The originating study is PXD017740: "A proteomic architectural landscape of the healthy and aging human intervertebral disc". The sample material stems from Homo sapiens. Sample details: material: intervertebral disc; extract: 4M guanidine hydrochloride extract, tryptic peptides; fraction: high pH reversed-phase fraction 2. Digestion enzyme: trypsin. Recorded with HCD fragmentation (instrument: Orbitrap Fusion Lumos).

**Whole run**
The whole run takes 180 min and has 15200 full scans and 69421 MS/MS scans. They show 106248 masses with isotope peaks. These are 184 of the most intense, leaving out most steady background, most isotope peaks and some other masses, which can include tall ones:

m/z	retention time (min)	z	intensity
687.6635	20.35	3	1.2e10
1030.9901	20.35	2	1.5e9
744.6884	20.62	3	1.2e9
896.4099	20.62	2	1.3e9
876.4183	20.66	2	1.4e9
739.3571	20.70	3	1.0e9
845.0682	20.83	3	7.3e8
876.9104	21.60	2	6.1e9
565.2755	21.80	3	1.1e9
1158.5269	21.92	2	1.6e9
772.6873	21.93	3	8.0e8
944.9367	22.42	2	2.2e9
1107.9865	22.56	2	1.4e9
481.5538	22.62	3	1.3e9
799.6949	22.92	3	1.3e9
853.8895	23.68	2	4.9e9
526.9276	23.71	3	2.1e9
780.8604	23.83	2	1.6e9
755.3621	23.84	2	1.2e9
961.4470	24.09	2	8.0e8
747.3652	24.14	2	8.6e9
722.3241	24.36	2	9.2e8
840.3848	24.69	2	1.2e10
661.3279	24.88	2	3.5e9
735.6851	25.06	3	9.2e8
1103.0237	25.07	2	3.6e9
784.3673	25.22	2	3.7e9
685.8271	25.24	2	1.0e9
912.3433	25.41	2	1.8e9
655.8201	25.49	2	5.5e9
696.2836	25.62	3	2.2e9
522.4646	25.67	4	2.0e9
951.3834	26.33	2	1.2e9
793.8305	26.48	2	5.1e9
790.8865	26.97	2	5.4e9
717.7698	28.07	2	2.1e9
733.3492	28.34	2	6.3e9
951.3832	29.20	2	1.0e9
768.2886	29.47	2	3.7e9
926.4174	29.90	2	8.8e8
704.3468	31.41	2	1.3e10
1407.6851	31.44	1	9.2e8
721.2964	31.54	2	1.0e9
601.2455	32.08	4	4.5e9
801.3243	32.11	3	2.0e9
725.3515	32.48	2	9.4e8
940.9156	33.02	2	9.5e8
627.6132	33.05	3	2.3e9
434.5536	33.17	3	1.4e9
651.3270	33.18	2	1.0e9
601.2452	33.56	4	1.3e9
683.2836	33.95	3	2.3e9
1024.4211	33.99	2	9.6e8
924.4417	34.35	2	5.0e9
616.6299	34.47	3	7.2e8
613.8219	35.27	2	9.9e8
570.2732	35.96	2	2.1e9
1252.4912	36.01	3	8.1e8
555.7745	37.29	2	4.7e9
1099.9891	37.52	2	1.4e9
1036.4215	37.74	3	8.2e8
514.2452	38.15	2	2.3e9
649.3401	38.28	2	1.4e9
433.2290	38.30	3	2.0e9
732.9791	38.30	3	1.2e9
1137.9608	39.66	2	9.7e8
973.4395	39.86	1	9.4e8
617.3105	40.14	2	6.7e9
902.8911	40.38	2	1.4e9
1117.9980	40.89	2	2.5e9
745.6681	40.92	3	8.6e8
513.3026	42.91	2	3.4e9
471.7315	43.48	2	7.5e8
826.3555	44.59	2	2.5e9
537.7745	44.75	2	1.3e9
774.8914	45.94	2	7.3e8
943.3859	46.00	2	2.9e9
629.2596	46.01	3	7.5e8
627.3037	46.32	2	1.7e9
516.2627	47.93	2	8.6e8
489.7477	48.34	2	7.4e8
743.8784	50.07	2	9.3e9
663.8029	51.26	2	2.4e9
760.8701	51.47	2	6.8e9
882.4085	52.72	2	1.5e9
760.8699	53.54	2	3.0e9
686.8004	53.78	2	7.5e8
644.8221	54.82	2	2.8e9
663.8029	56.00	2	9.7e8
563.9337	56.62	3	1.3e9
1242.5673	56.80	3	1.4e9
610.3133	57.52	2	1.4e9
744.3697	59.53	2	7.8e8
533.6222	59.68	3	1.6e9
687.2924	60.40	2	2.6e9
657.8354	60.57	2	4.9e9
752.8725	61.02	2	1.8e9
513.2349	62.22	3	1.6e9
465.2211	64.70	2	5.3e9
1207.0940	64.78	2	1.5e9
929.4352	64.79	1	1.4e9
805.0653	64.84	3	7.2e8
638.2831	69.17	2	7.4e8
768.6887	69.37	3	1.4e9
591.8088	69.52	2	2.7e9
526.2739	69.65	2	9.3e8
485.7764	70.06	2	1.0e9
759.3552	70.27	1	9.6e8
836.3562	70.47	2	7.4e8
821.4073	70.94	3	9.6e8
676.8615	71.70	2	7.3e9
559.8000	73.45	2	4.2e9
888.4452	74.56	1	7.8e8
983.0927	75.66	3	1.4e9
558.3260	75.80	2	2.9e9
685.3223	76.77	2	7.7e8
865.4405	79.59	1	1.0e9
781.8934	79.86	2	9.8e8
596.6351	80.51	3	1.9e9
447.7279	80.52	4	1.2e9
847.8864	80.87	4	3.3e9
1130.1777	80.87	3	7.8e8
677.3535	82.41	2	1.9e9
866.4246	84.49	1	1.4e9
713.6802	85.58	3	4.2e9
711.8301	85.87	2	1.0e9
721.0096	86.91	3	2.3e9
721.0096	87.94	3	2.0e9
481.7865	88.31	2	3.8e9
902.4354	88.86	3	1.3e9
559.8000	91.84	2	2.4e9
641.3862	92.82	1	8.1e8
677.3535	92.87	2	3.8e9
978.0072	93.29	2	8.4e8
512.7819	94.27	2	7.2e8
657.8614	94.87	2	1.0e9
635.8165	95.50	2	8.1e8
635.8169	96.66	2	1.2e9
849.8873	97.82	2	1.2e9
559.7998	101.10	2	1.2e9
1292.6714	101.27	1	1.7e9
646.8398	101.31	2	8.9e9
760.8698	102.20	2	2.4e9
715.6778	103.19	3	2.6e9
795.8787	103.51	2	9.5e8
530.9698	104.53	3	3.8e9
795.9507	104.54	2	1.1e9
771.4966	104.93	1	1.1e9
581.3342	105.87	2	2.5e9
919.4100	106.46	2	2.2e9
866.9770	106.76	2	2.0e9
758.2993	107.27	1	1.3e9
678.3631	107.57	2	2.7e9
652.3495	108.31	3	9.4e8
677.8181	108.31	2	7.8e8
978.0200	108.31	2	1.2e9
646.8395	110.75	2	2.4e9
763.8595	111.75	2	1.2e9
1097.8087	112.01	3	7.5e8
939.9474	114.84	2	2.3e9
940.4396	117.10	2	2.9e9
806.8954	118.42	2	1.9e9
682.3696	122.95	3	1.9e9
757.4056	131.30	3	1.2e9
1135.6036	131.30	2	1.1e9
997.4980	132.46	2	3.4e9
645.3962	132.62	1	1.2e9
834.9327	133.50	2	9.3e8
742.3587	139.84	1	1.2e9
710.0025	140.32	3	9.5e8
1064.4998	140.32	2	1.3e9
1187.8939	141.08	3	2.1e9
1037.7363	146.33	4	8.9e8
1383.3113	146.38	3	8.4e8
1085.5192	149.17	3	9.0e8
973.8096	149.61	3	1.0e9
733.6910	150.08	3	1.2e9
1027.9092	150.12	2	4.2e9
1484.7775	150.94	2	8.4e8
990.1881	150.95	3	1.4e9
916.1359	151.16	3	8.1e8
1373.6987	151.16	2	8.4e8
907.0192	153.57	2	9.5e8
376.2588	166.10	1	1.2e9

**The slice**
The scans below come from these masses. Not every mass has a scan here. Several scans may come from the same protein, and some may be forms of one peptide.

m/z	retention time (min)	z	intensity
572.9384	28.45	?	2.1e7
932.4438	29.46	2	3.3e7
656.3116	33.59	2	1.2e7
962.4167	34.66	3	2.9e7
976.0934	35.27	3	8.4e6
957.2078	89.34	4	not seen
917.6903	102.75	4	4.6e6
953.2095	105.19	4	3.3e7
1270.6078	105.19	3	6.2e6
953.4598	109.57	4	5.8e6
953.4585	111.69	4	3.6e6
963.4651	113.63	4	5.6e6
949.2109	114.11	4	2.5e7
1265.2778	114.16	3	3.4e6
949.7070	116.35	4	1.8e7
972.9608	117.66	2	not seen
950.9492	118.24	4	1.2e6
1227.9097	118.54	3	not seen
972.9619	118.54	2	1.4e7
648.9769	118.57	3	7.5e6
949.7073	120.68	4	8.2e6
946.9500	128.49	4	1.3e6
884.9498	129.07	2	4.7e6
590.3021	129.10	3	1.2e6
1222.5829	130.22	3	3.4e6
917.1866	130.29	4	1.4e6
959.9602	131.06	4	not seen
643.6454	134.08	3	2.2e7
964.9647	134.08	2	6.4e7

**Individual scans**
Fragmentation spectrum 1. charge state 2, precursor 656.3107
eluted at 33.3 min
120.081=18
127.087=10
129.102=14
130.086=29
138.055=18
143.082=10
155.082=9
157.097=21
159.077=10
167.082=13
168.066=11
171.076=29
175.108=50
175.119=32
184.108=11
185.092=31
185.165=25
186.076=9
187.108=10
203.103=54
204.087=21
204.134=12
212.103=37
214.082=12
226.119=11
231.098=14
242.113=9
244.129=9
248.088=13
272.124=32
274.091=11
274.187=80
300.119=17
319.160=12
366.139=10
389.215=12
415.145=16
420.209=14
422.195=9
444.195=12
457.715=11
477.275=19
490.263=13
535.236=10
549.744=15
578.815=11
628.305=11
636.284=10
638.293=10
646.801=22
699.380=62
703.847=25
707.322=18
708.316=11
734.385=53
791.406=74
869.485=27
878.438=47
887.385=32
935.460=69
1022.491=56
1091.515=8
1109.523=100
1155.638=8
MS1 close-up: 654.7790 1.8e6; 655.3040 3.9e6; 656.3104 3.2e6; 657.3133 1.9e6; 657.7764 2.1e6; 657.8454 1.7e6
Possible identities:
#1 TTSSGSGPFTDVR, 0.99
From: Fibronectin (FN1, P02751)
Peak annotations: 175.119: y1, 274.187: y2, 389.215: y3, 490.263: y4, 734.385: y6, 791.406: y7, 878.438: y8, 935.460: y9, 1022.491: y10, 1109.523: y11, 203.103: b2, 1091.515: y11-H2O, 185.092: b2-H2O, 272.124: b3-H2O, 175.108: a2, 127.087: int(GP-CO), 155.082: int(GP), 242.113: int(SGP), 120.081: F immonium

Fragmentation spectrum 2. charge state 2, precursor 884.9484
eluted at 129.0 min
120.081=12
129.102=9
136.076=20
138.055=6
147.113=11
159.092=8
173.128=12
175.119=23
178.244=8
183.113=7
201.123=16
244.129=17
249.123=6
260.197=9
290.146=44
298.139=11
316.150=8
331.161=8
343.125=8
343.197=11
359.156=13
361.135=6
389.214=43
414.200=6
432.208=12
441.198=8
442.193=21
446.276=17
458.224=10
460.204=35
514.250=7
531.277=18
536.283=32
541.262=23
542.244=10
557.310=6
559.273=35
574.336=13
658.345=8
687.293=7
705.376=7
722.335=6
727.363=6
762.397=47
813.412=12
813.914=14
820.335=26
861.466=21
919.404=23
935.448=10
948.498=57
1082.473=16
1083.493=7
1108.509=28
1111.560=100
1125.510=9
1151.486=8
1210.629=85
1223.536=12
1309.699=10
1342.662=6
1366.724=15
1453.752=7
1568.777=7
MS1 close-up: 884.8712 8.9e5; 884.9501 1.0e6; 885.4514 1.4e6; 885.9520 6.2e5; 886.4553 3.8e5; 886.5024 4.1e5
Possible identities:
#1 VTDSGVVYSVGMQWLK, 0.99
From: Fibronectin (FN1, P02751)
Peak annotations: 147.113: y1, 260.197: y2, 446.276: y3, 574.336: y4, 705.376: y5, 762.397: y6, 861.466: y7, 948.498: y8, 1111.560: y9, 1210.629: y10, 1309.699: y11, 1366.724: y12, 1453.752: y13, 1568.777: y14, 201.123: b2, 316.150: b3, 460.204: b5, 559.273: b6, 658.345: b7, 129.102: y1-H2O, 557.310: y4-NH3, 183.113: b2-H2O, 298.139: b3-H2O, 442.193: b5-H2O, 541.262: b6-H2O, 173.128: a2, 432.208: a5, 531.277: a6, 244.129: int(SGV), 343.197: int(SGVV), 359.156: int(DSGV), 361.135: int(TDSG), 136.076: Y immonium, 159.092: W immonium

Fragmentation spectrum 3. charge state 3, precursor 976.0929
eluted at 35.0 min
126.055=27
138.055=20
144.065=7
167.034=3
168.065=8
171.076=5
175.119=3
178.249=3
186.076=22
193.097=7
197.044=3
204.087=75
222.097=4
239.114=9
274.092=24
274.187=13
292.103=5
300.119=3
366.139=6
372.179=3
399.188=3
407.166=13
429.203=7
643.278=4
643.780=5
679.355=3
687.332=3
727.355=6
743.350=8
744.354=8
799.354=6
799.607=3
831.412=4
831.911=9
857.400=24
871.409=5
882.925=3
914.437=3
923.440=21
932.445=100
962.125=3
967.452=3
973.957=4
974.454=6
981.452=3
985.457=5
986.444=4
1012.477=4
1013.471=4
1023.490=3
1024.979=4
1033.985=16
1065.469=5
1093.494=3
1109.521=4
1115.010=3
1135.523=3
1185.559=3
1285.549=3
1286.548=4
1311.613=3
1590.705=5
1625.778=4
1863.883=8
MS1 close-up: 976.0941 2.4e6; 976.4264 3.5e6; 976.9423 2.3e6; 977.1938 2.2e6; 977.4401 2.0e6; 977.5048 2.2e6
Possible identities: no peptide assigned

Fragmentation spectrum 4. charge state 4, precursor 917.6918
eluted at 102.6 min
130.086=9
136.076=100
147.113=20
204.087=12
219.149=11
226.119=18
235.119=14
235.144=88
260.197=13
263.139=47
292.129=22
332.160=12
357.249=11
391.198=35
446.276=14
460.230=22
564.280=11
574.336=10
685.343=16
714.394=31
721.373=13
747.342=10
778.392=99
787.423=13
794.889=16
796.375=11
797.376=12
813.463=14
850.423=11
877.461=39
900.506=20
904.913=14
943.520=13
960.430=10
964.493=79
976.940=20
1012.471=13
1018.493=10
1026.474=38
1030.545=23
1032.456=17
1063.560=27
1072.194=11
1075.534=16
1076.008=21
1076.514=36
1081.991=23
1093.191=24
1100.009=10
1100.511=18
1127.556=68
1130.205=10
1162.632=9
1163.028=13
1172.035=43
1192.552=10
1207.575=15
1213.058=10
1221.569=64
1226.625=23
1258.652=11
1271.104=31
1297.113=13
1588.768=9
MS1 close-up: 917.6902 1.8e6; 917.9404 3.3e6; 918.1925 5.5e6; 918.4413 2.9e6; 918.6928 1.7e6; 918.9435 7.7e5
Against scan 2, the neutral mass is about 1898.86 Da heavier. Recurring here: scan 2's y1, y2, y3 and y4.
Possible identities:
#1 VYQPQPHPQPPPYGHC(cam)VTDSGVVYSVGM(ox)QWLK, 0.99
From: Fibronectin (FN1, P02751)
Peak annotations: 147.113: y1, 260.197: y2, 446.276: y3, 574.336: y4, 721.373: y5, 778.392: y6, 877.461: y7, 964.493: y8, 1127.556: y9, 564.280: y9++, 1226.625: y10, 1297.113: y23++, 1093.191: y29+++, 263.139: b2, 391.198: b3, 850.423: b7, 1075.534: b9, 1100.009: b19++, 1172.035: b21++, 1221.569: b22++, 1271.104: b23++, 130.086: y1-NH3, 714.394: y6-CH4SO, 813.463: y7-CH4SO, 1063.560: y9-CH4SO, 1162.632: y10-CH4SO, 1163.028: b21-H2O++, 1213.058: b22-NH3++, 235.144: a2, 226.119: int(QP), 235.119: int(PH), 292.129: int(YQ), 460.230: int(PQPH), 685.343: int(PQPHPQ), 136.076: Y immonium, 1100.511: b19++ iso1

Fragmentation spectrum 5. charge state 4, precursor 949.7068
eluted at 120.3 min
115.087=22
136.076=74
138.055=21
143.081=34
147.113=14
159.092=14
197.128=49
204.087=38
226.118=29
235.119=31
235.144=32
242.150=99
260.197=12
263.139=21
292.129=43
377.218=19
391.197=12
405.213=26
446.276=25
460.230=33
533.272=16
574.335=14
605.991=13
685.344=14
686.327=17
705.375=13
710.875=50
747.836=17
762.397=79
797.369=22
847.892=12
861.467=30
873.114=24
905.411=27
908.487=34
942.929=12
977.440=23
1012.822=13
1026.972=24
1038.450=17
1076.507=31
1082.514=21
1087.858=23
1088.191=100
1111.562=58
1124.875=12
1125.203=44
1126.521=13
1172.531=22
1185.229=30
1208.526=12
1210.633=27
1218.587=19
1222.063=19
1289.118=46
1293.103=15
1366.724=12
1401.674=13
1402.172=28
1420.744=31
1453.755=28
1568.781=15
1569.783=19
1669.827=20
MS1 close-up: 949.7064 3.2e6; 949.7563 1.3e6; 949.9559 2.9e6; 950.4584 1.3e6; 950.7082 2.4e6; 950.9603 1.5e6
Possible identities:
#1 AAVYQPQ(deam)PHPQPPPYGHC(cam)VTDSGVVYSVGMQWLK selected as M+1, 0.55
#2 AAVYQPQPHPQ(deam)PPPYGHC(cam)VTDSGVVYSVGMQWLK selected as M+1, 0.35
From: Fibronectin (FN1, P02751)
Peak annotations (first sequence): 147.113: y1, 260.197: y2, 446.276: y3, 574.335: y4, 705.375: y5, 762.397: y6, 861.467: y7, 1111.562: y9, 1210.633: y10, 1366.724: y12, 1453.755: y13, 1568.781: y14, 1669.827: y15, 1289.118: y23++, 1401.674: y25++, 1012.822: y27+++, 1088.191: y29+++, 1185.229: y31+++, 143.081: b2, 242.150: b3, 405.213: b4, 533.272: b5, 1218.587: b11, 1293.103: b24++, 115.087: a2, 377.218: a4, 226.118: int(QP), 235.119: int(PH), 235.144: int(VY-CO), 263.139: int(VY), 292.129: int(YQ), 391.197: int(VYQ), 460.230: int(PHPQ), 686.327: int(PQ(deam)PHPQ), 136.076: Y immonium, 159.092: W immonium, 1402.172: y25++ iso1, 1569.783: y14 iso1

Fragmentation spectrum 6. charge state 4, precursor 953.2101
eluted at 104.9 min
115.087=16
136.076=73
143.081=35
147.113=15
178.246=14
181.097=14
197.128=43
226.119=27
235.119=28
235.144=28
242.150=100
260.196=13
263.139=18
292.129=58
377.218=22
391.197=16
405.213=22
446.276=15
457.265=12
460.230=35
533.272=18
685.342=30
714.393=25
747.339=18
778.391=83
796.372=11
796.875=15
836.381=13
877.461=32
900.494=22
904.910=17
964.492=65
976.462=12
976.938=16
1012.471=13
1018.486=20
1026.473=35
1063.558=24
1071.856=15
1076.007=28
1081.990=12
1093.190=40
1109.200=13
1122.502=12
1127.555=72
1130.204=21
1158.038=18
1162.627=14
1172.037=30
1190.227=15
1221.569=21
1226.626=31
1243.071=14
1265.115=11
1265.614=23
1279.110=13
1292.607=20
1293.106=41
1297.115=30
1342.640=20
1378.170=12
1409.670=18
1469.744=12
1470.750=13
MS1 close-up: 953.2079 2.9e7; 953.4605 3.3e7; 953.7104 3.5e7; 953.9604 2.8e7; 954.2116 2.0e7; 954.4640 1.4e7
Compared with scan 4, the neutral mass is about 142.07 Da heavier. The peaks in common include scan 4's y3, y6, y7, y8, y9, y10, y23++ and y29+++. Shifted by that mass, divided by the ion's charge: that scan's b2 to 405.213 (b4 here), b3 to 533.272 (b5 here), b21++ to 1243.071 (b23++ here), b22++ to 1292.607 (b24++ here).
Possible identities:
#1 AAVYQPQPHPQPPPYGHC(cam)VTDSGVVYSVGM(ox)QWLK, 0.90
From: Fibronectin (FN1, P02751)
Peak annotations: 147.113: y1, 260.196: y2, 446.276: y3, 778.391: y6, 877.461: y7, 964.492: y8, 1127.555: y9, 1226.626: y10, 1469.744: y13, 1297.115: y23++, 1409.670: y25++, 1093.190: y29+++, 1190.227: y31+++, 143.081: b2, 242.150: b3, 405.213: b4, 533.272: b5, 1243.071: b23++, 1292.607: b24++, 714.393: y6-CH4SO, 900.494: y8-CH4SO, 1063.558: y9-CH4SO, 1162.627: y10-CH4SO, 1265.115: y23-CH4SO++, 115.087: a2, 377.218: a4, 226.119: int(QP), 235.119: int(PH), 235.144: int(VY-CO), 263.139: int(VY), 292.129: int(YQ), 391.197: int(VYQ), 460.230: int(PQPH), 685.342: int(PQPHPQ), 136.076: Y immonium, 1265.614: y23-CH4SO++ iso1, 1293.106: b24++ iso1, 1470.750: y13 iso1

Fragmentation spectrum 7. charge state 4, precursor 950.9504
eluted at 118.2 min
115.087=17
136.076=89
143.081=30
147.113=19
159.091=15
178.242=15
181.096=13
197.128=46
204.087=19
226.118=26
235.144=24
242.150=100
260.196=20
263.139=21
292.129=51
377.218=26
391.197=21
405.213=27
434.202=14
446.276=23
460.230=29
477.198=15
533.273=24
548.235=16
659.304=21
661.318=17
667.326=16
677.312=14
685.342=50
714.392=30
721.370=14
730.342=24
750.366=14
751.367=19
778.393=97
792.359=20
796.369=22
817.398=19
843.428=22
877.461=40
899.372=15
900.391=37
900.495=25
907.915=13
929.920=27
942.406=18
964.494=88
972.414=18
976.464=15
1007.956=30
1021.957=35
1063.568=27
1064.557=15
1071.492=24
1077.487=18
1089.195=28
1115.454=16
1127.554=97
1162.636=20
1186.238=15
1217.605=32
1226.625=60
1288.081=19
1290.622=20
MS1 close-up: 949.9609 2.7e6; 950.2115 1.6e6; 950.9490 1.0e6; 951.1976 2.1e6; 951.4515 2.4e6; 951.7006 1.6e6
Possible identities:
#1 AAVYQPQPHPQPPPYGHC(triox)VTDSGVVYSVGM(ox)QWLK, 0.30
From: Fibronectin (FN1, P02751), if the peptide is right
Peak annotations: 147.113: y1, 260.196: y2, 446.276: y3, 721.370: y5, 778.393: y6, 877.461: y7, 964.494: y8, 1127.554: y9, 1226.625: y10, 143.081: b2, 242.150: b3, 405.213: b4, 533.273: b5, 1217.605: b11, 1288.081: b24++, 714.392: y6-CH4SO, 900.495: y8-CH4SO, 115.087: a2, 377.218: a4, 226.118: int(QP), 235.144: int(VY-CO), 263.139: int(VY), 292.129: int(YQ), 391.197: int(VYQ), 460.230: int(PQPH), 685.342: int(PQPHPQ), 136.076: Y immonium, 159.091: W immonium

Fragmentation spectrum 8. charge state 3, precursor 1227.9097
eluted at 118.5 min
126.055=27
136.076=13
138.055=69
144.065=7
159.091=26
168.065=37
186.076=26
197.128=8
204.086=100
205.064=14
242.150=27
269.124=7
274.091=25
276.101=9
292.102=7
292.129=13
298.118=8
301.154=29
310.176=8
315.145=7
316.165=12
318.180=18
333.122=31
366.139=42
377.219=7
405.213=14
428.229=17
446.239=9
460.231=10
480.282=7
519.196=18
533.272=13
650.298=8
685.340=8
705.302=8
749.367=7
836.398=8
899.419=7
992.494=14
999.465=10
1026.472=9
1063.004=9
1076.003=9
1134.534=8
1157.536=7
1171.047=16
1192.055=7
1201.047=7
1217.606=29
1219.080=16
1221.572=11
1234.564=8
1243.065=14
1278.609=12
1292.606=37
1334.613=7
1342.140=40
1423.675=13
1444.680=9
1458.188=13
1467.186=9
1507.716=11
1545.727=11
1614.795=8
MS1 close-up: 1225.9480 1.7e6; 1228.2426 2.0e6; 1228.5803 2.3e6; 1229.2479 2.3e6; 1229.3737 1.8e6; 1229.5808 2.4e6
Compared with scan 6, the neutral mass is about 128.10 Da lighter. Shared peaks include that scan's b3, b4, b5, b23++ and b24++. Shifted by that mass: that scan's y3 to 318.180 (y2 here), y6 to 650.298 (y5 here), y7 to 749.367 (y6 here), y8 to 836.398 (y7 here), y9 to 999.465 (y8 here).
Possible identities:
#1 AAVYQPQPHPQPPPYGHC(cam)VTDSGVVYSVGM(ox)QWL, 0.90
From: Fibronectin (FN1, P02751)
Peak annotations: 318.180: y2, 446.239: y3, 650.298: y5, 749.367: y6, 836.398: y7, 999.465: y8, 242.150: b3, 405.213: b4, 533.272: b5, 992.494: b9, 1217.606: b11, 1063.004: b19++, 1171.047: b21++, 1243.065: b23++, 1292.606: b24++, 1342.140: b25++, 1423.675: b26++, 1467.186: b27++, 428.229: y3-H2O, 1234.564: b23-NH3++, 1458.188: b27-H2O++, 1507.716: b28-H2O++, 377.219: a4, 333.122: int(GM(ox)Q), 460.231: int(PQPH), 685.340: int(PQPHPQ), 136.076: Y immonium, 159.091: W immonium

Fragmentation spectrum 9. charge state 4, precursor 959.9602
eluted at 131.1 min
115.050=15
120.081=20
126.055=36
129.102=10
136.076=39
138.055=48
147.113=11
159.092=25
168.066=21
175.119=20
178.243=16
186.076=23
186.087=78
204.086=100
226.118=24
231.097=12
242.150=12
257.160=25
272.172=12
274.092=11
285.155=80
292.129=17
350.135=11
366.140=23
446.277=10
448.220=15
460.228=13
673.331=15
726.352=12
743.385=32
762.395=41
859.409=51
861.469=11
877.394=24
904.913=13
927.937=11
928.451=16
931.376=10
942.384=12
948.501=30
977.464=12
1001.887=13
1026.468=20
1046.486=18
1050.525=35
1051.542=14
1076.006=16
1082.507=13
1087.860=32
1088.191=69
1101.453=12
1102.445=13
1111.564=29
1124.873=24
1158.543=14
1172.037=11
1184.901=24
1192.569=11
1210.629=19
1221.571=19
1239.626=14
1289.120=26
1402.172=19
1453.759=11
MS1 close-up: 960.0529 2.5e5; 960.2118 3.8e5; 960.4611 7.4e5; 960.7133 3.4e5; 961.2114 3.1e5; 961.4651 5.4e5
Possible identities:
#1 (carb)-AAVYQPQPHPQPPPYGHC(cam)VTDSGVVYSVGMQWLK, 0.40
From: Fibronectin (FN1, P02751), if the peptide is right
Peak annotations: 147.113: y1, 446.277: y3, 762.395: y6, 861.469: y7, 948.501: y8, 1111.564: y9, 1210.629: y10, 1453.759: y13, 1289.120: y23++, 1087.860: y29+++, 1184.901: y31+++, 115.050: b1, 186.087: b2, 285.155: b3, 448.220: b4, 673.331: b6, 129.102: y1-H2O, 1026.468: b18-NH3++, 1076.006: b19-NH3++, 257.160: a3, 460.228: int(PQPH), 136.076: Y immonium, 159.092: W immonium, 1088.191: y29+++ iso1

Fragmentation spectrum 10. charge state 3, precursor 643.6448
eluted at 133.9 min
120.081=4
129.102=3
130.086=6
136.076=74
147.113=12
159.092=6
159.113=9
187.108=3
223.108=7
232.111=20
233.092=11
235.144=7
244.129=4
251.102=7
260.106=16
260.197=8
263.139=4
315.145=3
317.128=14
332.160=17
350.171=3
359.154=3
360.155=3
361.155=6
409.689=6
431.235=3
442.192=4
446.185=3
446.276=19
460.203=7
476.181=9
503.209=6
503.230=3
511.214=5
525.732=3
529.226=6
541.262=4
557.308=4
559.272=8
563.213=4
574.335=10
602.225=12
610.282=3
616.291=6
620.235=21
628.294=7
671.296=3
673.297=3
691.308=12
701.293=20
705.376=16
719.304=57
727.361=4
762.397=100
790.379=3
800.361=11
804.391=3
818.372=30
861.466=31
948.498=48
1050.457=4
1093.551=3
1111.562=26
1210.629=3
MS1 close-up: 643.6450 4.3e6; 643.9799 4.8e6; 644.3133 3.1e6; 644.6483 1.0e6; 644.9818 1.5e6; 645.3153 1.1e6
Relative to scan 2, the neutral mass is about 160.03 Da heavier. Recurring here: that scan's y3, y4, y5, y6, y7, y8, y9 and y10. Shifted by that mass: scan 2's b2 to 361.155 (b3 here), b3 to 476.181 (b4 here), b5 to 620.235 (b6 here), b6 to 719.304 (b7 here), b7 to 818.372 (b8 here).
Possible identities:
#1 C(cam)VTDSGVVYSVGMQWLK, 0.99
From: Fibronectin (FN1, P02751)
Peak annotations: 147.113: y1, 260.197: y2, 446.276: y3, 574.335: y4, 705.376: y5, 762.397: y6, 861.466: y7, 431.235: y7++, 948.498: y8, 1111.562: y9, 1210.629: y10, 260.106: b2, 361.155: b3, 476.181: b4, 563.213: b5, 620.235: b6, 719.304: b7, 818.372: b8, 129.102: y1-H2O, 130.086: y1-NH3, 557.308: y4-NH3, 1093.551: y9-H2O, 602.225: b6-H2O, 701.293: b7-H2O, 800.361: b8-H2O, 1050.457: b10-H2O, 232.111: a2, 691.308: a7, 790.379: a8, 159.113: int(SV-CO), 187.108: int(SV), 223.108: int(YS-CO), 233.092: int(YS-H2O), 235.144: int(VY-CO), 244.129: int(SGV), 251.102: int(YS), 263.139: int(VY), 315.145: int(QW), 317.128: int(GMQ), 332.160: int(VYS-H2O), 350.171: int(VYS), 359.154: int(DSGV), 446.185: int(MQW), 503.209: int(GMQW), 559.272: int(MQWL), 136.076: Y immonium, 159.092: W immonium

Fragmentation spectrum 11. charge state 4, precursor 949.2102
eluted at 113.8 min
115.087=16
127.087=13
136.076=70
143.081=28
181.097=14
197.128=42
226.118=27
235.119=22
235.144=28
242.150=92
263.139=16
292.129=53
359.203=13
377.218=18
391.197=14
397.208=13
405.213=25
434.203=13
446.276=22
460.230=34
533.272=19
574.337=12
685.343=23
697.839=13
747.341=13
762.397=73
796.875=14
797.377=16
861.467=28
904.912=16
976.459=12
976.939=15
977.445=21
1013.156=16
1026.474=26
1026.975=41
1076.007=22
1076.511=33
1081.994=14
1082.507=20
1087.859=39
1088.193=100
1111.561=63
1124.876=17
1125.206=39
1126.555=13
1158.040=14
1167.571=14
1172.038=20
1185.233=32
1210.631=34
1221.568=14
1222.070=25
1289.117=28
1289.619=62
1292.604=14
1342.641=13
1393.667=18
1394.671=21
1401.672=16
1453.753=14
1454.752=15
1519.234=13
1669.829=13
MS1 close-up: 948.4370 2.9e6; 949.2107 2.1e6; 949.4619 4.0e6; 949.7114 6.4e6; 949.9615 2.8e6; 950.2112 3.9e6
Against scan 6, this peptide measures about 16.00 Da lighter. The peaks in common include that scan's b2, b3, b4, b5, b24++ and y3. Shifted by that mass: scan 6's y6 to 762.397, y7 to 861.467, y9 to 1111.561, y10 to 1210.631, y13 to 1453.753.
Possible identities:
#1 AAVYQPQPHPQPPPYGHC(cam)VTDSGVVYSVGMQWLK, 0.90
From: Fibronectin (FN1, P02751)
Peak annotations: 446.276: y3, 574.337: y4, 762.397: y6, 861.467: y7, 1111.561: y9, 1210.631: y10, 1453.753: y13, 1669.829: y15, 1289.117: y23++, 1401.672: y25++, 1087.859: y29+++, 143.081: b2, 242.150: b3, 405.213: b4, 533.272: b5, 1292.604: b24++, 115.087: a2, 377.218: a4, 391.197: int(VYQ), 460.230: int(PQPH), 685.343: int(PQPHPQ), 136.076: Y immonium, 1088.193: y29+++ iso1, 1289.619: y23++ iso1, 1454.752: y13 iso1

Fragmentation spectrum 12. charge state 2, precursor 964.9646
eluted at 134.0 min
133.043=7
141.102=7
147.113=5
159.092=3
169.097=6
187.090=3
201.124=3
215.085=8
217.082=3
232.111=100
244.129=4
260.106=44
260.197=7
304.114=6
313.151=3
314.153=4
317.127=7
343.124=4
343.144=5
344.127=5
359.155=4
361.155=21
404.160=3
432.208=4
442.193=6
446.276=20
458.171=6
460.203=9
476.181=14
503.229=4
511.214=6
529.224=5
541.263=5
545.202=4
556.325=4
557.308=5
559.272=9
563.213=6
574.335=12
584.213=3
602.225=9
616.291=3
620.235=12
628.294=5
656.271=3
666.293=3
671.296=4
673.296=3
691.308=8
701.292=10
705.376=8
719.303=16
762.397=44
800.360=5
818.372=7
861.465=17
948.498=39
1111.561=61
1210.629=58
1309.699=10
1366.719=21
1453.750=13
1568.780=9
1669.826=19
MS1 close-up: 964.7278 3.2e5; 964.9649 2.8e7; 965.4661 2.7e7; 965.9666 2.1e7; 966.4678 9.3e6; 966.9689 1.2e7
Same neutral mass as scan 10, in a different charge state and at about the same time. The peaks in common include scan 10's y3, y4, y5, y6, y7, y8, y9 and y10.
Possible identities:
#1 C(cam)VTDSGVVYSVGMQWLK, 0.99
From: Fibronectin (FN1, P02751)
Peak annotations: 147.113: y1, 260.197: y2, 446.276: y3, 574.335: y4, 705.376: y5, 762.397: y6, 861.465: y7, 948.498: y8, 1111.561: y9, 1210.629: y10, 1309.699: y11, 1366.719: y12, 1453.750: y13, 1568.780: y14, 1669.826: y15, 260.106: b2, 361.155: b3, 476.181: b4, 563.213: b5, 620.235: b6, 719.303: b7, 818.372: b8, 556.325: y4-H2O, 557.308: y4-NH3, 343.144: b3-H2O, 458.171: b4-H2O, 545.202: b5-H2O, 602.225: b6-H2O, 701.292: b7-H2O, 800.360: b8-H2O, 133.043: a1, 232.111: a2, 691.308: a7, 201.124: int(VT), 217.082: int(TD), 244.129: int(SGV), 304.114: int(TDS), 317.127: int(GMQ), 359.155: int(DSGV), 559.272: int(MQWL), 159.092: W immonium

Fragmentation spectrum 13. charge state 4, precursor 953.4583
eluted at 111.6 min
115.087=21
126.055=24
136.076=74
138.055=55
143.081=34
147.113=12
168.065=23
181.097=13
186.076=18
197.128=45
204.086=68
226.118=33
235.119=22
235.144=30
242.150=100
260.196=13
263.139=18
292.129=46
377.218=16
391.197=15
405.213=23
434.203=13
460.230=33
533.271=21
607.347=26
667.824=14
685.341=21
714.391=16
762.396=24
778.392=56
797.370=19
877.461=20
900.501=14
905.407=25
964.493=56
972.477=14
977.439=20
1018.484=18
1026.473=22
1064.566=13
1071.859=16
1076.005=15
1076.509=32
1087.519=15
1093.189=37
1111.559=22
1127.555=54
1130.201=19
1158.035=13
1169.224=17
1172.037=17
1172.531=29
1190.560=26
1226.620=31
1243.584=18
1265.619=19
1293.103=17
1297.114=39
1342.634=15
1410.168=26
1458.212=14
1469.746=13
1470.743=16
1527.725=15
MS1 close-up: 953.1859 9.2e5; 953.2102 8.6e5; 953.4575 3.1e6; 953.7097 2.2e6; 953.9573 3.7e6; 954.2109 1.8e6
Possible identities:
#1 AAVYQPQPHPQPPPYGHC(cam)VTDSGVVYSVGM(ox)QWLK selected as M+1, 0.40
#2 AAVYQPQPHPQ(deam)PPPYGHC(cam)VTDSGVVYSVGM(ox)QWLK, 0.25
#3 AAVYQPQ(deam)PHPQPPPYGHC(cam)VTDSGVVYSVGM(ox)QWLK, 0.15
From: Fibronectin (FN1, P02751)
Peak annotations (first sequence): 147.113: y1, 260.196: y2, 778.392: y6, 877.461: y7, 964.493: y8, 1127.555: y9, 1226.620: y10, 1469.746: y13, 1297.114: y23++, 1093.189: y29+++, 143.081: b2, 242.150: b3, 405.213: b4, 533.271: b5, 714.391: y6-CH4SO, 115.087: a2, 377.218: a4, 391.197: int(VYQ), 460.230: int(PQPH), 685.341: int(PQPHPQ), 136.076: Y immonium, 1470.743: y13 iso1

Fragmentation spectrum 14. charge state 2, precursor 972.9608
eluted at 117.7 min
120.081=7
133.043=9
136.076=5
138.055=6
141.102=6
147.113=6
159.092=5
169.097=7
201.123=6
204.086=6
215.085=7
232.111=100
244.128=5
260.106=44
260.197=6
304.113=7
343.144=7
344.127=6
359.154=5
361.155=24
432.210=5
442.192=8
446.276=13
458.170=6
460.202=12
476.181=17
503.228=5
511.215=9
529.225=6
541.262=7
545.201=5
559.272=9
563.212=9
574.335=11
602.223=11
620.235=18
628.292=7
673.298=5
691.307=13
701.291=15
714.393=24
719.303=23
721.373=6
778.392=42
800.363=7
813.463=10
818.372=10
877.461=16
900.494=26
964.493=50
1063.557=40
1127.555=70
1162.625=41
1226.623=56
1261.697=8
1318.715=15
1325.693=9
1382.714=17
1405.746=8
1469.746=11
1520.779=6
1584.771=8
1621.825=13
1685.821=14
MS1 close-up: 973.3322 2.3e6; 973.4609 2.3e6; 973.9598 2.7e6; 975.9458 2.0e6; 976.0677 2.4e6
Against scan 12, this peptide measures about 15.99 Da heavier. Shared peaks include that scan's b5, b6, b7, b8, y1, y2, y3 and y4. Shifted by that mass: that scan's y5 to 721.373, y6 to 778.392, y7 to 877.461, y8 to 964.493, y9 to 1127.555.
Possible identities:
#1 C(cam)VTDSGVVYSVGM(ox)QWLK, 0.99
From: Fibronectin (FN1, P02751)
Peak annotations: 147.113: y1, 260.197: y2, 446.276: y3, 574.335: y4, 721.373: y5, 778.392: y6, 877.461: y7, 964.493: y8, 1127.555: y9, 1226.623: y10, 1325.693: y11, 1382.714: y12, 1469.746: y13, 1584.771: y14, 1685.821: y15, 260.106: b2, 361.155: b3, 476.181: b4, 563.212: b5, 620.235: b6, 719.303: b7, 818.372: b8, 714.393: y6-CH4SO, 813.463: y7-CH4SO, 900.494: y8-CH4SO, 1063.557: y9-CH4SO, 1162.625: y10-CH4SO, 1261.697: y11-CH4SO, 1318.715: y12-CH4SO, 1405.746: y13-CH4SO, 1520.779: y14-CH4SO, 1621.825: y15-CH4SO, 343.144: b3-H2O, 458.170: b4-H2O, 545.201: b5-H2O, 602.223: b6-H2O, 701.291: b7-H2O, 800.363: b8-H2O, 133.043: a1, 232.111: a2, 691.307: a7, 201.123: int(VT), 244.128: int(SGV), 304.113: int(TDS), 359.154: int(DSGV), 136.076: Y immonium, 159.092: W immonium

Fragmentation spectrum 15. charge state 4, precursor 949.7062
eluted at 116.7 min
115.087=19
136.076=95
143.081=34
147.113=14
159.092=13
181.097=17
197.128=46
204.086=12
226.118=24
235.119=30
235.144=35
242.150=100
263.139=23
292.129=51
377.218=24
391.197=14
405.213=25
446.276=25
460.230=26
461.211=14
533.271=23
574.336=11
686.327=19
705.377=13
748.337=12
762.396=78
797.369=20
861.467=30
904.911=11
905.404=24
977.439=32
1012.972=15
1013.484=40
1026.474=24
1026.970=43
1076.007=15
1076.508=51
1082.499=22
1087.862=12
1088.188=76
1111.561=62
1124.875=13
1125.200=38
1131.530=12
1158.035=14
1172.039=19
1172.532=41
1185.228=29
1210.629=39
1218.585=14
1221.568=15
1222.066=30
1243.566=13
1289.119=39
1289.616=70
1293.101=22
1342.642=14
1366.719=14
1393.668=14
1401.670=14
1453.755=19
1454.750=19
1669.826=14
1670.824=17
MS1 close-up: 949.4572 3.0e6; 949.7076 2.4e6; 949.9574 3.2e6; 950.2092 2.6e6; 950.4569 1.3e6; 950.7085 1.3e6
Possible identities:
#1 AAVYQPQ(deam)PHPQPPPYGHC(cam)VTDSGVVYSVGMQWLK selected as M+1, 0.70
#2 AAVYQPQPHPQ(deam)PPPYGHC(cam)VTDSGVVYSVGMQWLK selected as M+1, 0.20
From: Fibronectin (FN1, P02751)
Peak annotations (first sequence): 147.113: y1, 446.276: y3, 574.336: y4, 705.377: y5, 762.396: y6, 861.467: y7, 1111.561: y9, 1210.629: y10, 1366.719: y12, 1453.755: y13, 1669.826: y15, 1289.119: y23++, 1401.670: y25++, 1088.188: y29+++, 1185.228: y31+++, 143.081: b2, 242.150: b3, 405.213: b4, 533.271: b5, 1218.585: b11, 1243.566: b23++, 1293.101: b24++, 1342.642: b25++, 115.087: a2, 377.218: a4, 226.118: int(QP), 235.119: int(PH), 235.144: int(VY-CO), 263.139: int(VY), 292.129: int(YQ), 391.197: int(VYQ), 460.230: int(PHPQ), 686.327: int(PQ(deam)PHPQ), 136.076: Y immonium, 159.092: W immonium, 1289.616: y23++ iso1, 1454.750: y13 iso1, 1670.824: y15 iso1

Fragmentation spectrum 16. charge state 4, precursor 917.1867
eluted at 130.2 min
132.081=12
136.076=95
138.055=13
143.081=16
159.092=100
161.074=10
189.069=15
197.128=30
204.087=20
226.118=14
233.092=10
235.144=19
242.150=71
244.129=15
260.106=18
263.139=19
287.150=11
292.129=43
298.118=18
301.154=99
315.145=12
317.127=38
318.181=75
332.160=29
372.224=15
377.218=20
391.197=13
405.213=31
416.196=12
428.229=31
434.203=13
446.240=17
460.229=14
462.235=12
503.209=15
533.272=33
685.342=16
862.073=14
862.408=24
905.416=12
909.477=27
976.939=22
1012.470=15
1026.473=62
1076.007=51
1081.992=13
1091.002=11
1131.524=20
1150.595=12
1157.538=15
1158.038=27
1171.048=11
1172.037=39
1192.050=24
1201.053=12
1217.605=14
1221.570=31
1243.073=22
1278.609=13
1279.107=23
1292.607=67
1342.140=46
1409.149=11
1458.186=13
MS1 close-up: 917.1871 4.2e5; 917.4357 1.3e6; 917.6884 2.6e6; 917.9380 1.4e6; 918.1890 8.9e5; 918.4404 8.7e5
Compared with scan 8, the neutral mass is about 15.99 Da lighter. Shared peaks include scan 8's b5, b11, b21++, b23++, b24++, b25++, y2 and y3.
Possible identities:
#1 AAVYQPQPHPQPPPYGHC(cam)VTDSGVVYSVGMQWL, 0.90
From: Fibronectin (FN1, P02751)
Peak annotations: 318.181: y2, 446.240: y3, 143.081: b2, 242.150: b3, 405.213: b4, 533.272: b5, 1217.605: b11, 1171.048: b21++, 1243.073: b23++, 1292.607: b24++, 862.073: b24+++, 1342.140: b25++, 428.229: y3-H2O, 1458.186: b27-H2O++, 377.218: a4, 226.118: int(SGV-H2O), 244.129: int(SGV), 317.127: int(GMQ), 391.197: int(VYQ), 416.196: int(VGMQ), 460.229: int(PQPH), 462.235: int(AVYQ), 503.209: int(GMQW), 685.342: int(PQPHPQ), 136.076: Y immonium, 159.092: W immonium, 862.408: b24+++ iso1

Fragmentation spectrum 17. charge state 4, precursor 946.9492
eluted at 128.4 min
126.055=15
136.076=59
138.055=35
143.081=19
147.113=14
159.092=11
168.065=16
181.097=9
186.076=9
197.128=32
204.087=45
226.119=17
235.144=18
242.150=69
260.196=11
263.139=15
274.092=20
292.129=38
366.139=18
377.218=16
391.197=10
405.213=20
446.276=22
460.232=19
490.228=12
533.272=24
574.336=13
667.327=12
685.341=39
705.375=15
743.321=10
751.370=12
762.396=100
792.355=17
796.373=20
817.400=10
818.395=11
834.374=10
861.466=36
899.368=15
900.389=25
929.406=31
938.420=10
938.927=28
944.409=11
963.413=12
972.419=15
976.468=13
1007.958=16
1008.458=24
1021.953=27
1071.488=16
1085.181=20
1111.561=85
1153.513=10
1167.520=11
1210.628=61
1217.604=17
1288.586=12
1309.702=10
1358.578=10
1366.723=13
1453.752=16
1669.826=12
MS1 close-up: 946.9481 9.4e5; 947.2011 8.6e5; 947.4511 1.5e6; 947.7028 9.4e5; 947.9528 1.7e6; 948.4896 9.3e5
Relative to scan 11, this peptide measures about 9.04 Da lighter. The peaks in common include that scan's y3, y4, y6, y7, y9, y10, y13 and y15.
Possible identities:
#1 AAVYQPQPHPQPPPYGHC(triox)VTDSGVVYSVGMQWLK, 0.75
From: Fibronectin (FN1, P02751), if the peptide is right
Peak annotations: 147.113: y1, 260.196: y2, 446.276: y3, 574.336: y4, 705.375: y5, 762.396: y6, 861.466: y7, 1111.561: y9, 1210.628: y10, 1309.702: y11, 1366.723: y12, 1453.752: y13, 1669.826: y15, 143.081: b2, 242.150: b3, 405.213: b4, 533.272: b5, 1217.604: b11, 377.218: a4, 226.119: int(QP), 235.144: int(VY-CO), 263.139: int(VY), 292.129: int(YQ), 391.197: int(VYQ), 460.232: int(PQPH), 685.341: int(PQPHPQ), 136.076: Y immonium, 159.092: W immonium

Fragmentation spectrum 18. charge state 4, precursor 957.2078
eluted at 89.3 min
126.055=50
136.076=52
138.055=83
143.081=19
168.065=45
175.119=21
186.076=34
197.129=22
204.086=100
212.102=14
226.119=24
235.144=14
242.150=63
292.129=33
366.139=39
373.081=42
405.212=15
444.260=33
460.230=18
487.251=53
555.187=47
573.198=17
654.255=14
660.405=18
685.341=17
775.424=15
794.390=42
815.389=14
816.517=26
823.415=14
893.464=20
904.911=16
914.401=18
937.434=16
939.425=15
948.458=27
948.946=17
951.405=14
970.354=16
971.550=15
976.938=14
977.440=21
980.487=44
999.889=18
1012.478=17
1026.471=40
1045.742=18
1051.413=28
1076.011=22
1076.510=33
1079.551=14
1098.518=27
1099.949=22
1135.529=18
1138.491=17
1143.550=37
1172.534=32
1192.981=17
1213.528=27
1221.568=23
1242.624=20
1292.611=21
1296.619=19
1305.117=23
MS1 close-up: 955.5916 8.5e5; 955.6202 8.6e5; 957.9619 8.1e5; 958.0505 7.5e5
Possible identities:
#1 AAVYQPQPHPQPPPYGHC(cam)VTDSGVVYSVGM(diox)QWLK, 0.20
#2 AAVYQPQPHPQPPPYGHC(cam)VTDSGVVYSVGMQW(diox)LK, 0.20
The site of the modification is ambiguous.
From: Fibronectin (FN1, P02751), if the peptide is right
Peak annotations (first sequence): 794.390: y6, 893.464: y7, 980.487: y8, 1143.550: y9, 1242.624: y10, 1305.117: y23++, 1098.518: y29+++, 143.081: b2, 242.150: b3, 405.212: b4, 1292.611: b24++, 1296.619: y23-NH3++, 460.230: int(PQPH), 685.341: int(PQPHPQ), 136.076: Y immonium

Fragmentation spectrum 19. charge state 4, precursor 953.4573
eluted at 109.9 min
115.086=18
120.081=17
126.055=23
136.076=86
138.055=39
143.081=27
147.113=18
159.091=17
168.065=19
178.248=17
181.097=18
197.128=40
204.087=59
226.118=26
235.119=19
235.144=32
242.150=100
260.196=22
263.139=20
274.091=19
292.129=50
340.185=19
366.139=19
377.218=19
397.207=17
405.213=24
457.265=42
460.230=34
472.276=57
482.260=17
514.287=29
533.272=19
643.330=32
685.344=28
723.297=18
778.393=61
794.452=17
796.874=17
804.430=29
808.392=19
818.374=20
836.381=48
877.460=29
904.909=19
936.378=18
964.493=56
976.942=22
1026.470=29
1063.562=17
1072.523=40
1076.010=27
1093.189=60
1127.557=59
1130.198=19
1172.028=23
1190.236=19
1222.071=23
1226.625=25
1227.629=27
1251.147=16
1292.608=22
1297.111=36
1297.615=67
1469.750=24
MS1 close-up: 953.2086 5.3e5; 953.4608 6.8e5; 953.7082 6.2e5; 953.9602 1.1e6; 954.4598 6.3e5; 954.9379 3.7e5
Possible identities:
#1 AAVYQPQPHPQPPPYGHC(cam)VTDSGVVYSVGM(ox)QWLK selected as M+1, 0.85
From: Fibronectin (FN1, P02751)
Peak annotations: 147.113: y1, 260.196: y2, 778.393: y6, 877.460: y7, 964.493: y8, 1127.557: y9, 1226.625: y10, 1469.750: y13, 1297.111: y23++, 1093.189: y29+++, 1190.236: y31+++, 143.081: b2, 242.150: b3, 405.213: b4, 533.272: b5, 1292.608: b24++, 1063.562: y9-CH4SO, 1072.523: b10-NH3, 115.086: a2, 377.218: a4, 226.118: int(QP), 235.119: int(PH), 235.144: int(VY-CO), 263.139: int(VY), 292.129: int(YQ), 460.230: int(PQPH), 685.344: int(PQPHPQ), 136.076: Y immonium, 159.091: W immonium, 1227.629: y10 iso1, 1297.615: y23++ iso1

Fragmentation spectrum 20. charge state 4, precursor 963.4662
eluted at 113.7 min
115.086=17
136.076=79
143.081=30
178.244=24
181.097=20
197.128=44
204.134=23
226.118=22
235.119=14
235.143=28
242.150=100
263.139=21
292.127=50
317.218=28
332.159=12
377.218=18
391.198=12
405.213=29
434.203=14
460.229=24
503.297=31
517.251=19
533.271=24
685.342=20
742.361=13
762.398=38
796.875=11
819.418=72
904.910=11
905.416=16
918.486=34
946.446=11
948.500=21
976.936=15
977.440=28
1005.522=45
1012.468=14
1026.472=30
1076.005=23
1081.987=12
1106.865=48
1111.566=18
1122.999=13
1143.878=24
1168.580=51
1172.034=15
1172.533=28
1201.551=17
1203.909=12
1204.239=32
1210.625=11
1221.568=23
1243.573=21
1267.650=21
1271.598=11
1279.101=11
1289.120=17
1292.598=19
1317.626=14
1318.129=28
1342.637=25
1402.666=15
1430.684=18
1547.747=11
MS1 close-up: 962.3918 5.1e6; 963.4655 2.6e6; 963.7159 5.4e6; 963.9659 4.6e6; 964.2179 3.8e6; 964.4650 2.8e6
Possible identities: no confident match

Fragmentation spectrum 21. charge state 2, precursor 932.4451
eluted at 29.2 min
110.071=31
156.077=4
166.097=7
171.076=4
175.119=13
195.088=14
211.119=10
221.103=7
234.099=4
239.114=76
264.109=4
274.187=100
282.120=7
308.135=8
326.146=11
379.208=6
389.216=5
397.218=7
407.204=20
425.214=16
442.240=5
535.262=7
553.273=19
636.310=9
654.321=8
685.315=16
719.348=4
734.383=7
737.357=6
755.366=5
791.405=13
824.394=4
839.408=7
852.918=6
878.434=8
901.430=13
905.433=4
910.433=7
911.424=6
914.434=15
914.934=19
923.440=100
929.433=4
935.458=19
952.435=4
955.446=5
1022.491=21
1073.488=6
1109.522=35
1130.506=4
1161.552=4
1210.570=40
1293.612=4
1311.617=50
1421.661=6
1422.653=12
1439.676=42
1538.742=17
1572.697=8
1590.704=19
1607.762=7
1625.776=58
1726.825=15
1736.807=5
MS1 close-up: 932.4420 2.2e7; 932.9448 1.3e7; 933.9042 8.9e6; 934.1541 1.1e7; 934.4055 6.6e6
Relative to scan 1, this peptide measures about 552.27 Da heavier. Shared peaks include scan 1's y2, y3, y6, y7, y8, y9, y10 and y11. Shifted by that mass: scan 1's b2 to 755.366 (b7 here).
Possible identities:
#1 HTSVQTTSSGSGPFTDVR, 0.99
From: Fibronectin (FN1, P02751)
Peak annotations: 175.119: y1, 274.187: y2, 389.216: y3, 734.383: y6, 791.405: y7, 878.434: y8, 935.458: y9, 1022.491: y10, 1109.522: y11, 1210.570: y12, 1311.617: y13, 1439.676: y14, 1538.742: y15, 1625.776: y16, 1726.825: y17, 239.114: b2, 326.146: b3, 425.214: b4, 553.273: b5, 654.321: b6, 755.366: b7, 929.433: b9, 1073.488: b11, 1130.506: b12, 1590.704: b16, 1293.612: y13-H2O, 1421.661: y14-H2O, 1422.653: y14-NH3, 1607.762: y16-H2O, 221.103: b2-H2O, 308.135: b3-H2O, 407.204: b4-H2O, 535.262: b5-H2O, 636.310: b6-H2O, 737.357: b7-H2O, 824.394: b8-H2O, 911.424: b9-H2O, 1572.697: b16-H2O, 211.119: a2, 397.218: a4, 923.440: precursor-H2O++, 110.071: H immonium

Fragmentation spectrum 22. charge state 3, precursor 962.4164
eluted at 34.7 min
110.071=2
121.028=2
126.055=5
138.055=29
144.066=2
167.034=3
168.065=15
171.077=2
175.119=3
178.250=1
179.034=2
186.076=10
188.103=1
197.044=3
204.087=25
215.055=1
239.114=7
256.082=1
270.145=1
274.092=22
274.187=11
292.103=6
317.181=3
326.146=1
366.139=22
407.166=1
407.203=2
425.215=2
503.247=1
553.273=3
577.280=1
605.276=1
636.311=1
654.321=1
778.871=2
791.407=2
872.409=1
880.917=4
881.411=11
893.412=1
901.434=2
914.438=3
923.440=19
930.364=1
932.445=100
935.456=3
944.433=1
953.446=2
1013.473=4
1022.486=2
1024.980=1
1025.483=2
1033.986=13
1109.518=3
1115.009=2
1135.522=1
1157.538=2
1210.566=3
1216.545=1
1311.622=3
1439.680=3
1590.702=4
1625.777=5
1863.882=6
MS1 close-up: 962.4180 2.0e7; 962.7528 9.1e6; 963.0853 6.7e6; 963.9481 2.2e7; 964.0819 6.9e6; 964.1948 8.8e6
Possible identities:
#1 HTSVQTTSSGSGPFTDVR + O-linked sugar of composition HexNAc2Hex2NeuAc1 (+1021.360 Da) (site open), 0.90
From: Fibronectin (FN1, P02751)
Peak annotations: 175.119: y1, 274.187: y2, 791.407: y7, 935.456: y9, 1022.486: y10, 1109.518: y11, 1210.566: y12, 1311.622: y13, 1439.680: y14, 1625.777: y16, 239.114: b2, 326.146: b3, 425.215: b4, 553.273: b5, 654.321: b6, 1590.702: b16, 407.203: b4-H2O, 636.311: b6-H2O, 605.276: b13-H2O++, 138.055: HexNAc fragment, 144.066: HexNAc fragment, 168.065: HexNAc-2H2O, 186.076: HexNAc-H2O, 204.087: HexNAc, 274.092: NeuAc-H2O, 292.103: NeuAc, 366.139: HexHexNAc, 932.445: Y0++, 1033.986: Y1++, 1863.882: Y0, 110.071: H immonium

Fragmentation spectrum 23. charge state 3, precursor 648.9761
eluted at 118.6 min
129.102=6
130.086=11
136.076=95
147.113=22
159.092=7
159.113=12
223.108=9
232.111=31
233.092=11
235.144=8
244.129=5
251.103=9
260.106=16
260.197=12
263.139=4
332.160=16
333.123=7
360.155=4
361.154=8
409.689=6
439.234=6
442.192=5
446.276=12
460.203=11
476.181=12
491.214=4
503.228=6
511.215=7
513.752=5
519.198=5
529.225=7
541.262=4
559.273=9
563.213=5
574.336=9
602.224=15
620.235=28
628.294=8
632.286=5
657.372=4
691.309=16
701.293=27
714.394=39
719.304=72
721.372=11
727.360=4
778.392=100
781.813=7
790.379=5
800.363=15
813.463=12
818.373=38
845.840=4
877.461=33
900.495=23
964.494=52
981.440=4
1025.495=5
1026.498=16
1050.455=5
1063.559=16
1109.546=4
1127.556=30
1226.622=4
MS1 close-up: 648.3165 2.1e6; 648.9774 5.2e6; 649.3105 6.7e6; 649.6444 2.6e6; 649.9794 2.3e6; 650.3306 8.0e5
The same neutral mass as scan 14, at another charge. Recurring here: that scan's y3, y4, y5, y6, y7, y8, y9 and y10.
Possible identities:
#1 C(cam)VTDSGVVYSVGM(ox)QWLK, 0.99
From: Fibronectin (FN1, P02751)
Peak annotations: 147.113: y1, 260.197: y2, 446.276: y3, 574.336: y4, 721.372: y5, 778.392: y6, 877.461: y7, 439.234: y7++, 964.494: y8, 1127.556: y9, 1226.622: y10, 260.106: b2, 361.154: b3, 476.181: b4, 563.213: b5, 620.235: b6, 719.304: b7, 818.373: b8, 981.440: b9, 129.102: y1-H2O, 130.086: y1-NH3, 657.372: y5-CH4SO, 714.394: y6-CH4SO, 813.463: y7-CH4SO, 900.495: y8-CH4SO, 1063.559: y9-CH4SO, 1109.546: y9-H2O, 602.224: b6-H2O, 701.293: b7-H2O, 800.363: b8-H2O, 1050.455: b10-H2O, 232.111: a2, 691.309: a7, 790.379: a8, 223.108: int(YS-CO), 233.092: int(YS-H2O), 235.144: int(VY-CO), 244.129: int(SGV), 251.103: int(YS), 263.139: int(VY), 333.123: int(GM(ox)Q), 519.198: int(GM(ox)QW), 136.076: Y immonium, 159.092: W immonium

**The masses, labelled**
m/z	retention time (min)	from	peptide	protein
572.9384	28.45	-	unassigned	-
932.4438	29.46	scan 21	HTSVQTTSSGSGPFTDVR	FN1
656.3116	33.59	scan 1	TTSSGSGPFTDVR	FN1
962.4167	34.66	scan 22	HTSVQTTSSGSGPFTDVR and O-linked sugar of composition HexNAc2Hex2NeuAc1 (+1021.360 Da), position not fixed by the fragments	FN1
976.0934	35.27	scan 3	unassigned	-
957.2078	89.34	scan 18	AAVYQPQPHPQPPPYGHC(cam)VTDSGVVYSVGM(diox)QWLK (only a guess)	FN1, if the peptide is right
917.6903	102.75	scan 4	VYQPQPHPQPPPYGHC(cam)VTDSGVVYSVGM(ox)QWLK	FN1
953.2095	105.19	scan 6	AAVYQPQPHPQPPPYGHC(cam)VTDSGVVYSVGM(ox)QWLK	FN1
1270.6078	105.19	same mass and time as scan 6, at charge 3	AAVYQPQPHPQPPPYGHC(cam)VTDSGVVYSVGM(ox)QWLK	FN1
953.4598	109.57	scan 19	AAVYQPQPHPQPPPYGHC(cam)VTDSGVVYSVGM(ox)QWLK selected as M+1	FN1
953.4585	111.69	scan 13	AAVYQPQPHPQPPPYGHC(cam)VTDSGVVYSVGM(ox)QWLK selected as M+1 (modification uncertain)	FN1
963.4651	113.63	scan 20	unassigned	-
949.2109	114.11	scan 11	AAVYQPQPHPQPPPYGHC(cam)VTDSGVVYSVGMQWLK	FN1
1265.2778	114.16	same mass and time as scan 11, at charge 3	AAVYQPQPHPQPPPYGHC(cam)VTDSGVVYSVGMQWLK	FN1
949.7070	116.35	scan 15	AAVYQPQ(deam)PHPQPPPYGHC(cam)VTDSGVVYSVGMQWLK selected as M+1 (uncertain)	FN1
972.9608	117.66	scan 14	C(cam)VTDSGVVYSVGM(ox)QWLK	FN1
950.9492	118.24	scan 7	AAVYQPQPHPQPPPYGHC(triox)VTDSGVVYSVGM(ox)QWLK (only a guess)	FN1, if the peptide is right
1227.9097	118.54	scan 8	AAVYQPQPHPQPPPYGHC(cam)VTDSGVVYSVGM(ox)QWL	FN1
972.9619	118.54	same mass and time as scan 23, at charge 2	C(cam)VTDSGVVYSVGM(ox)QWLK	FN1
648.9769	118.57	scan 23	C(cam)VTDSGVVYSVGM(ox)QWLK	FN1
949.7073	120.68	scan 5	AAVYQPQ(deam)PHPQPPPYGHC(cam)VTDSGVVYSVGMQWLK selected as M+1 (uncertain)	FN1
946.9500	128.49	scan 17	AAVYQPQPHPQPPPYGHC(triox)VTDSGVVYSVGMQWLK (uncertain)	FN1, if the peptide is right
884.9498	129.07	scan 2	VTDSGVVYSVGMQWLK	FN1
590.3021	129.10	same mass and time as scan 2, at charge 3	VTDSGVVYSVGMQWLK	FN1
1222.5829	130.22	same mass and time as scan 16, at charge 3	AAVYQPQPHPQPPPYGHC(cam)VTDSGVVYSVGMQWL	FN1
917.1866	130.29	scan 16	AAVYQPQPHPQPPPYGHC(cam)VTDSGVVYSVGMQWL	FN1
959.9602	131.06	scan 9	(carb)-AAVYQPQPHPQPPPYGHC(cam)VTDSGVVYSVGMQWLK (only a guess)	FN1, if the peptide is right
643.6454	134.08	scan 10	C(cam)VTDSGVVYSVGMQWLK	FN1
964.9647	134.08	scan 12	C(cam)VTDSGVVYSVGMQWLK	FN1

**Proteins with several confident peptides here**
- Scans 1, 2, 4, 5, 6, 8, 10, 11, 12, 13, 14, 15, 16, 19, 21, 22 and 23: 7 peptides of Fibronectin (FN1, P02751). These scans cover residues 273-324 of its 2477 residues. Scans 7, 9, 17 and 18 may belong here too.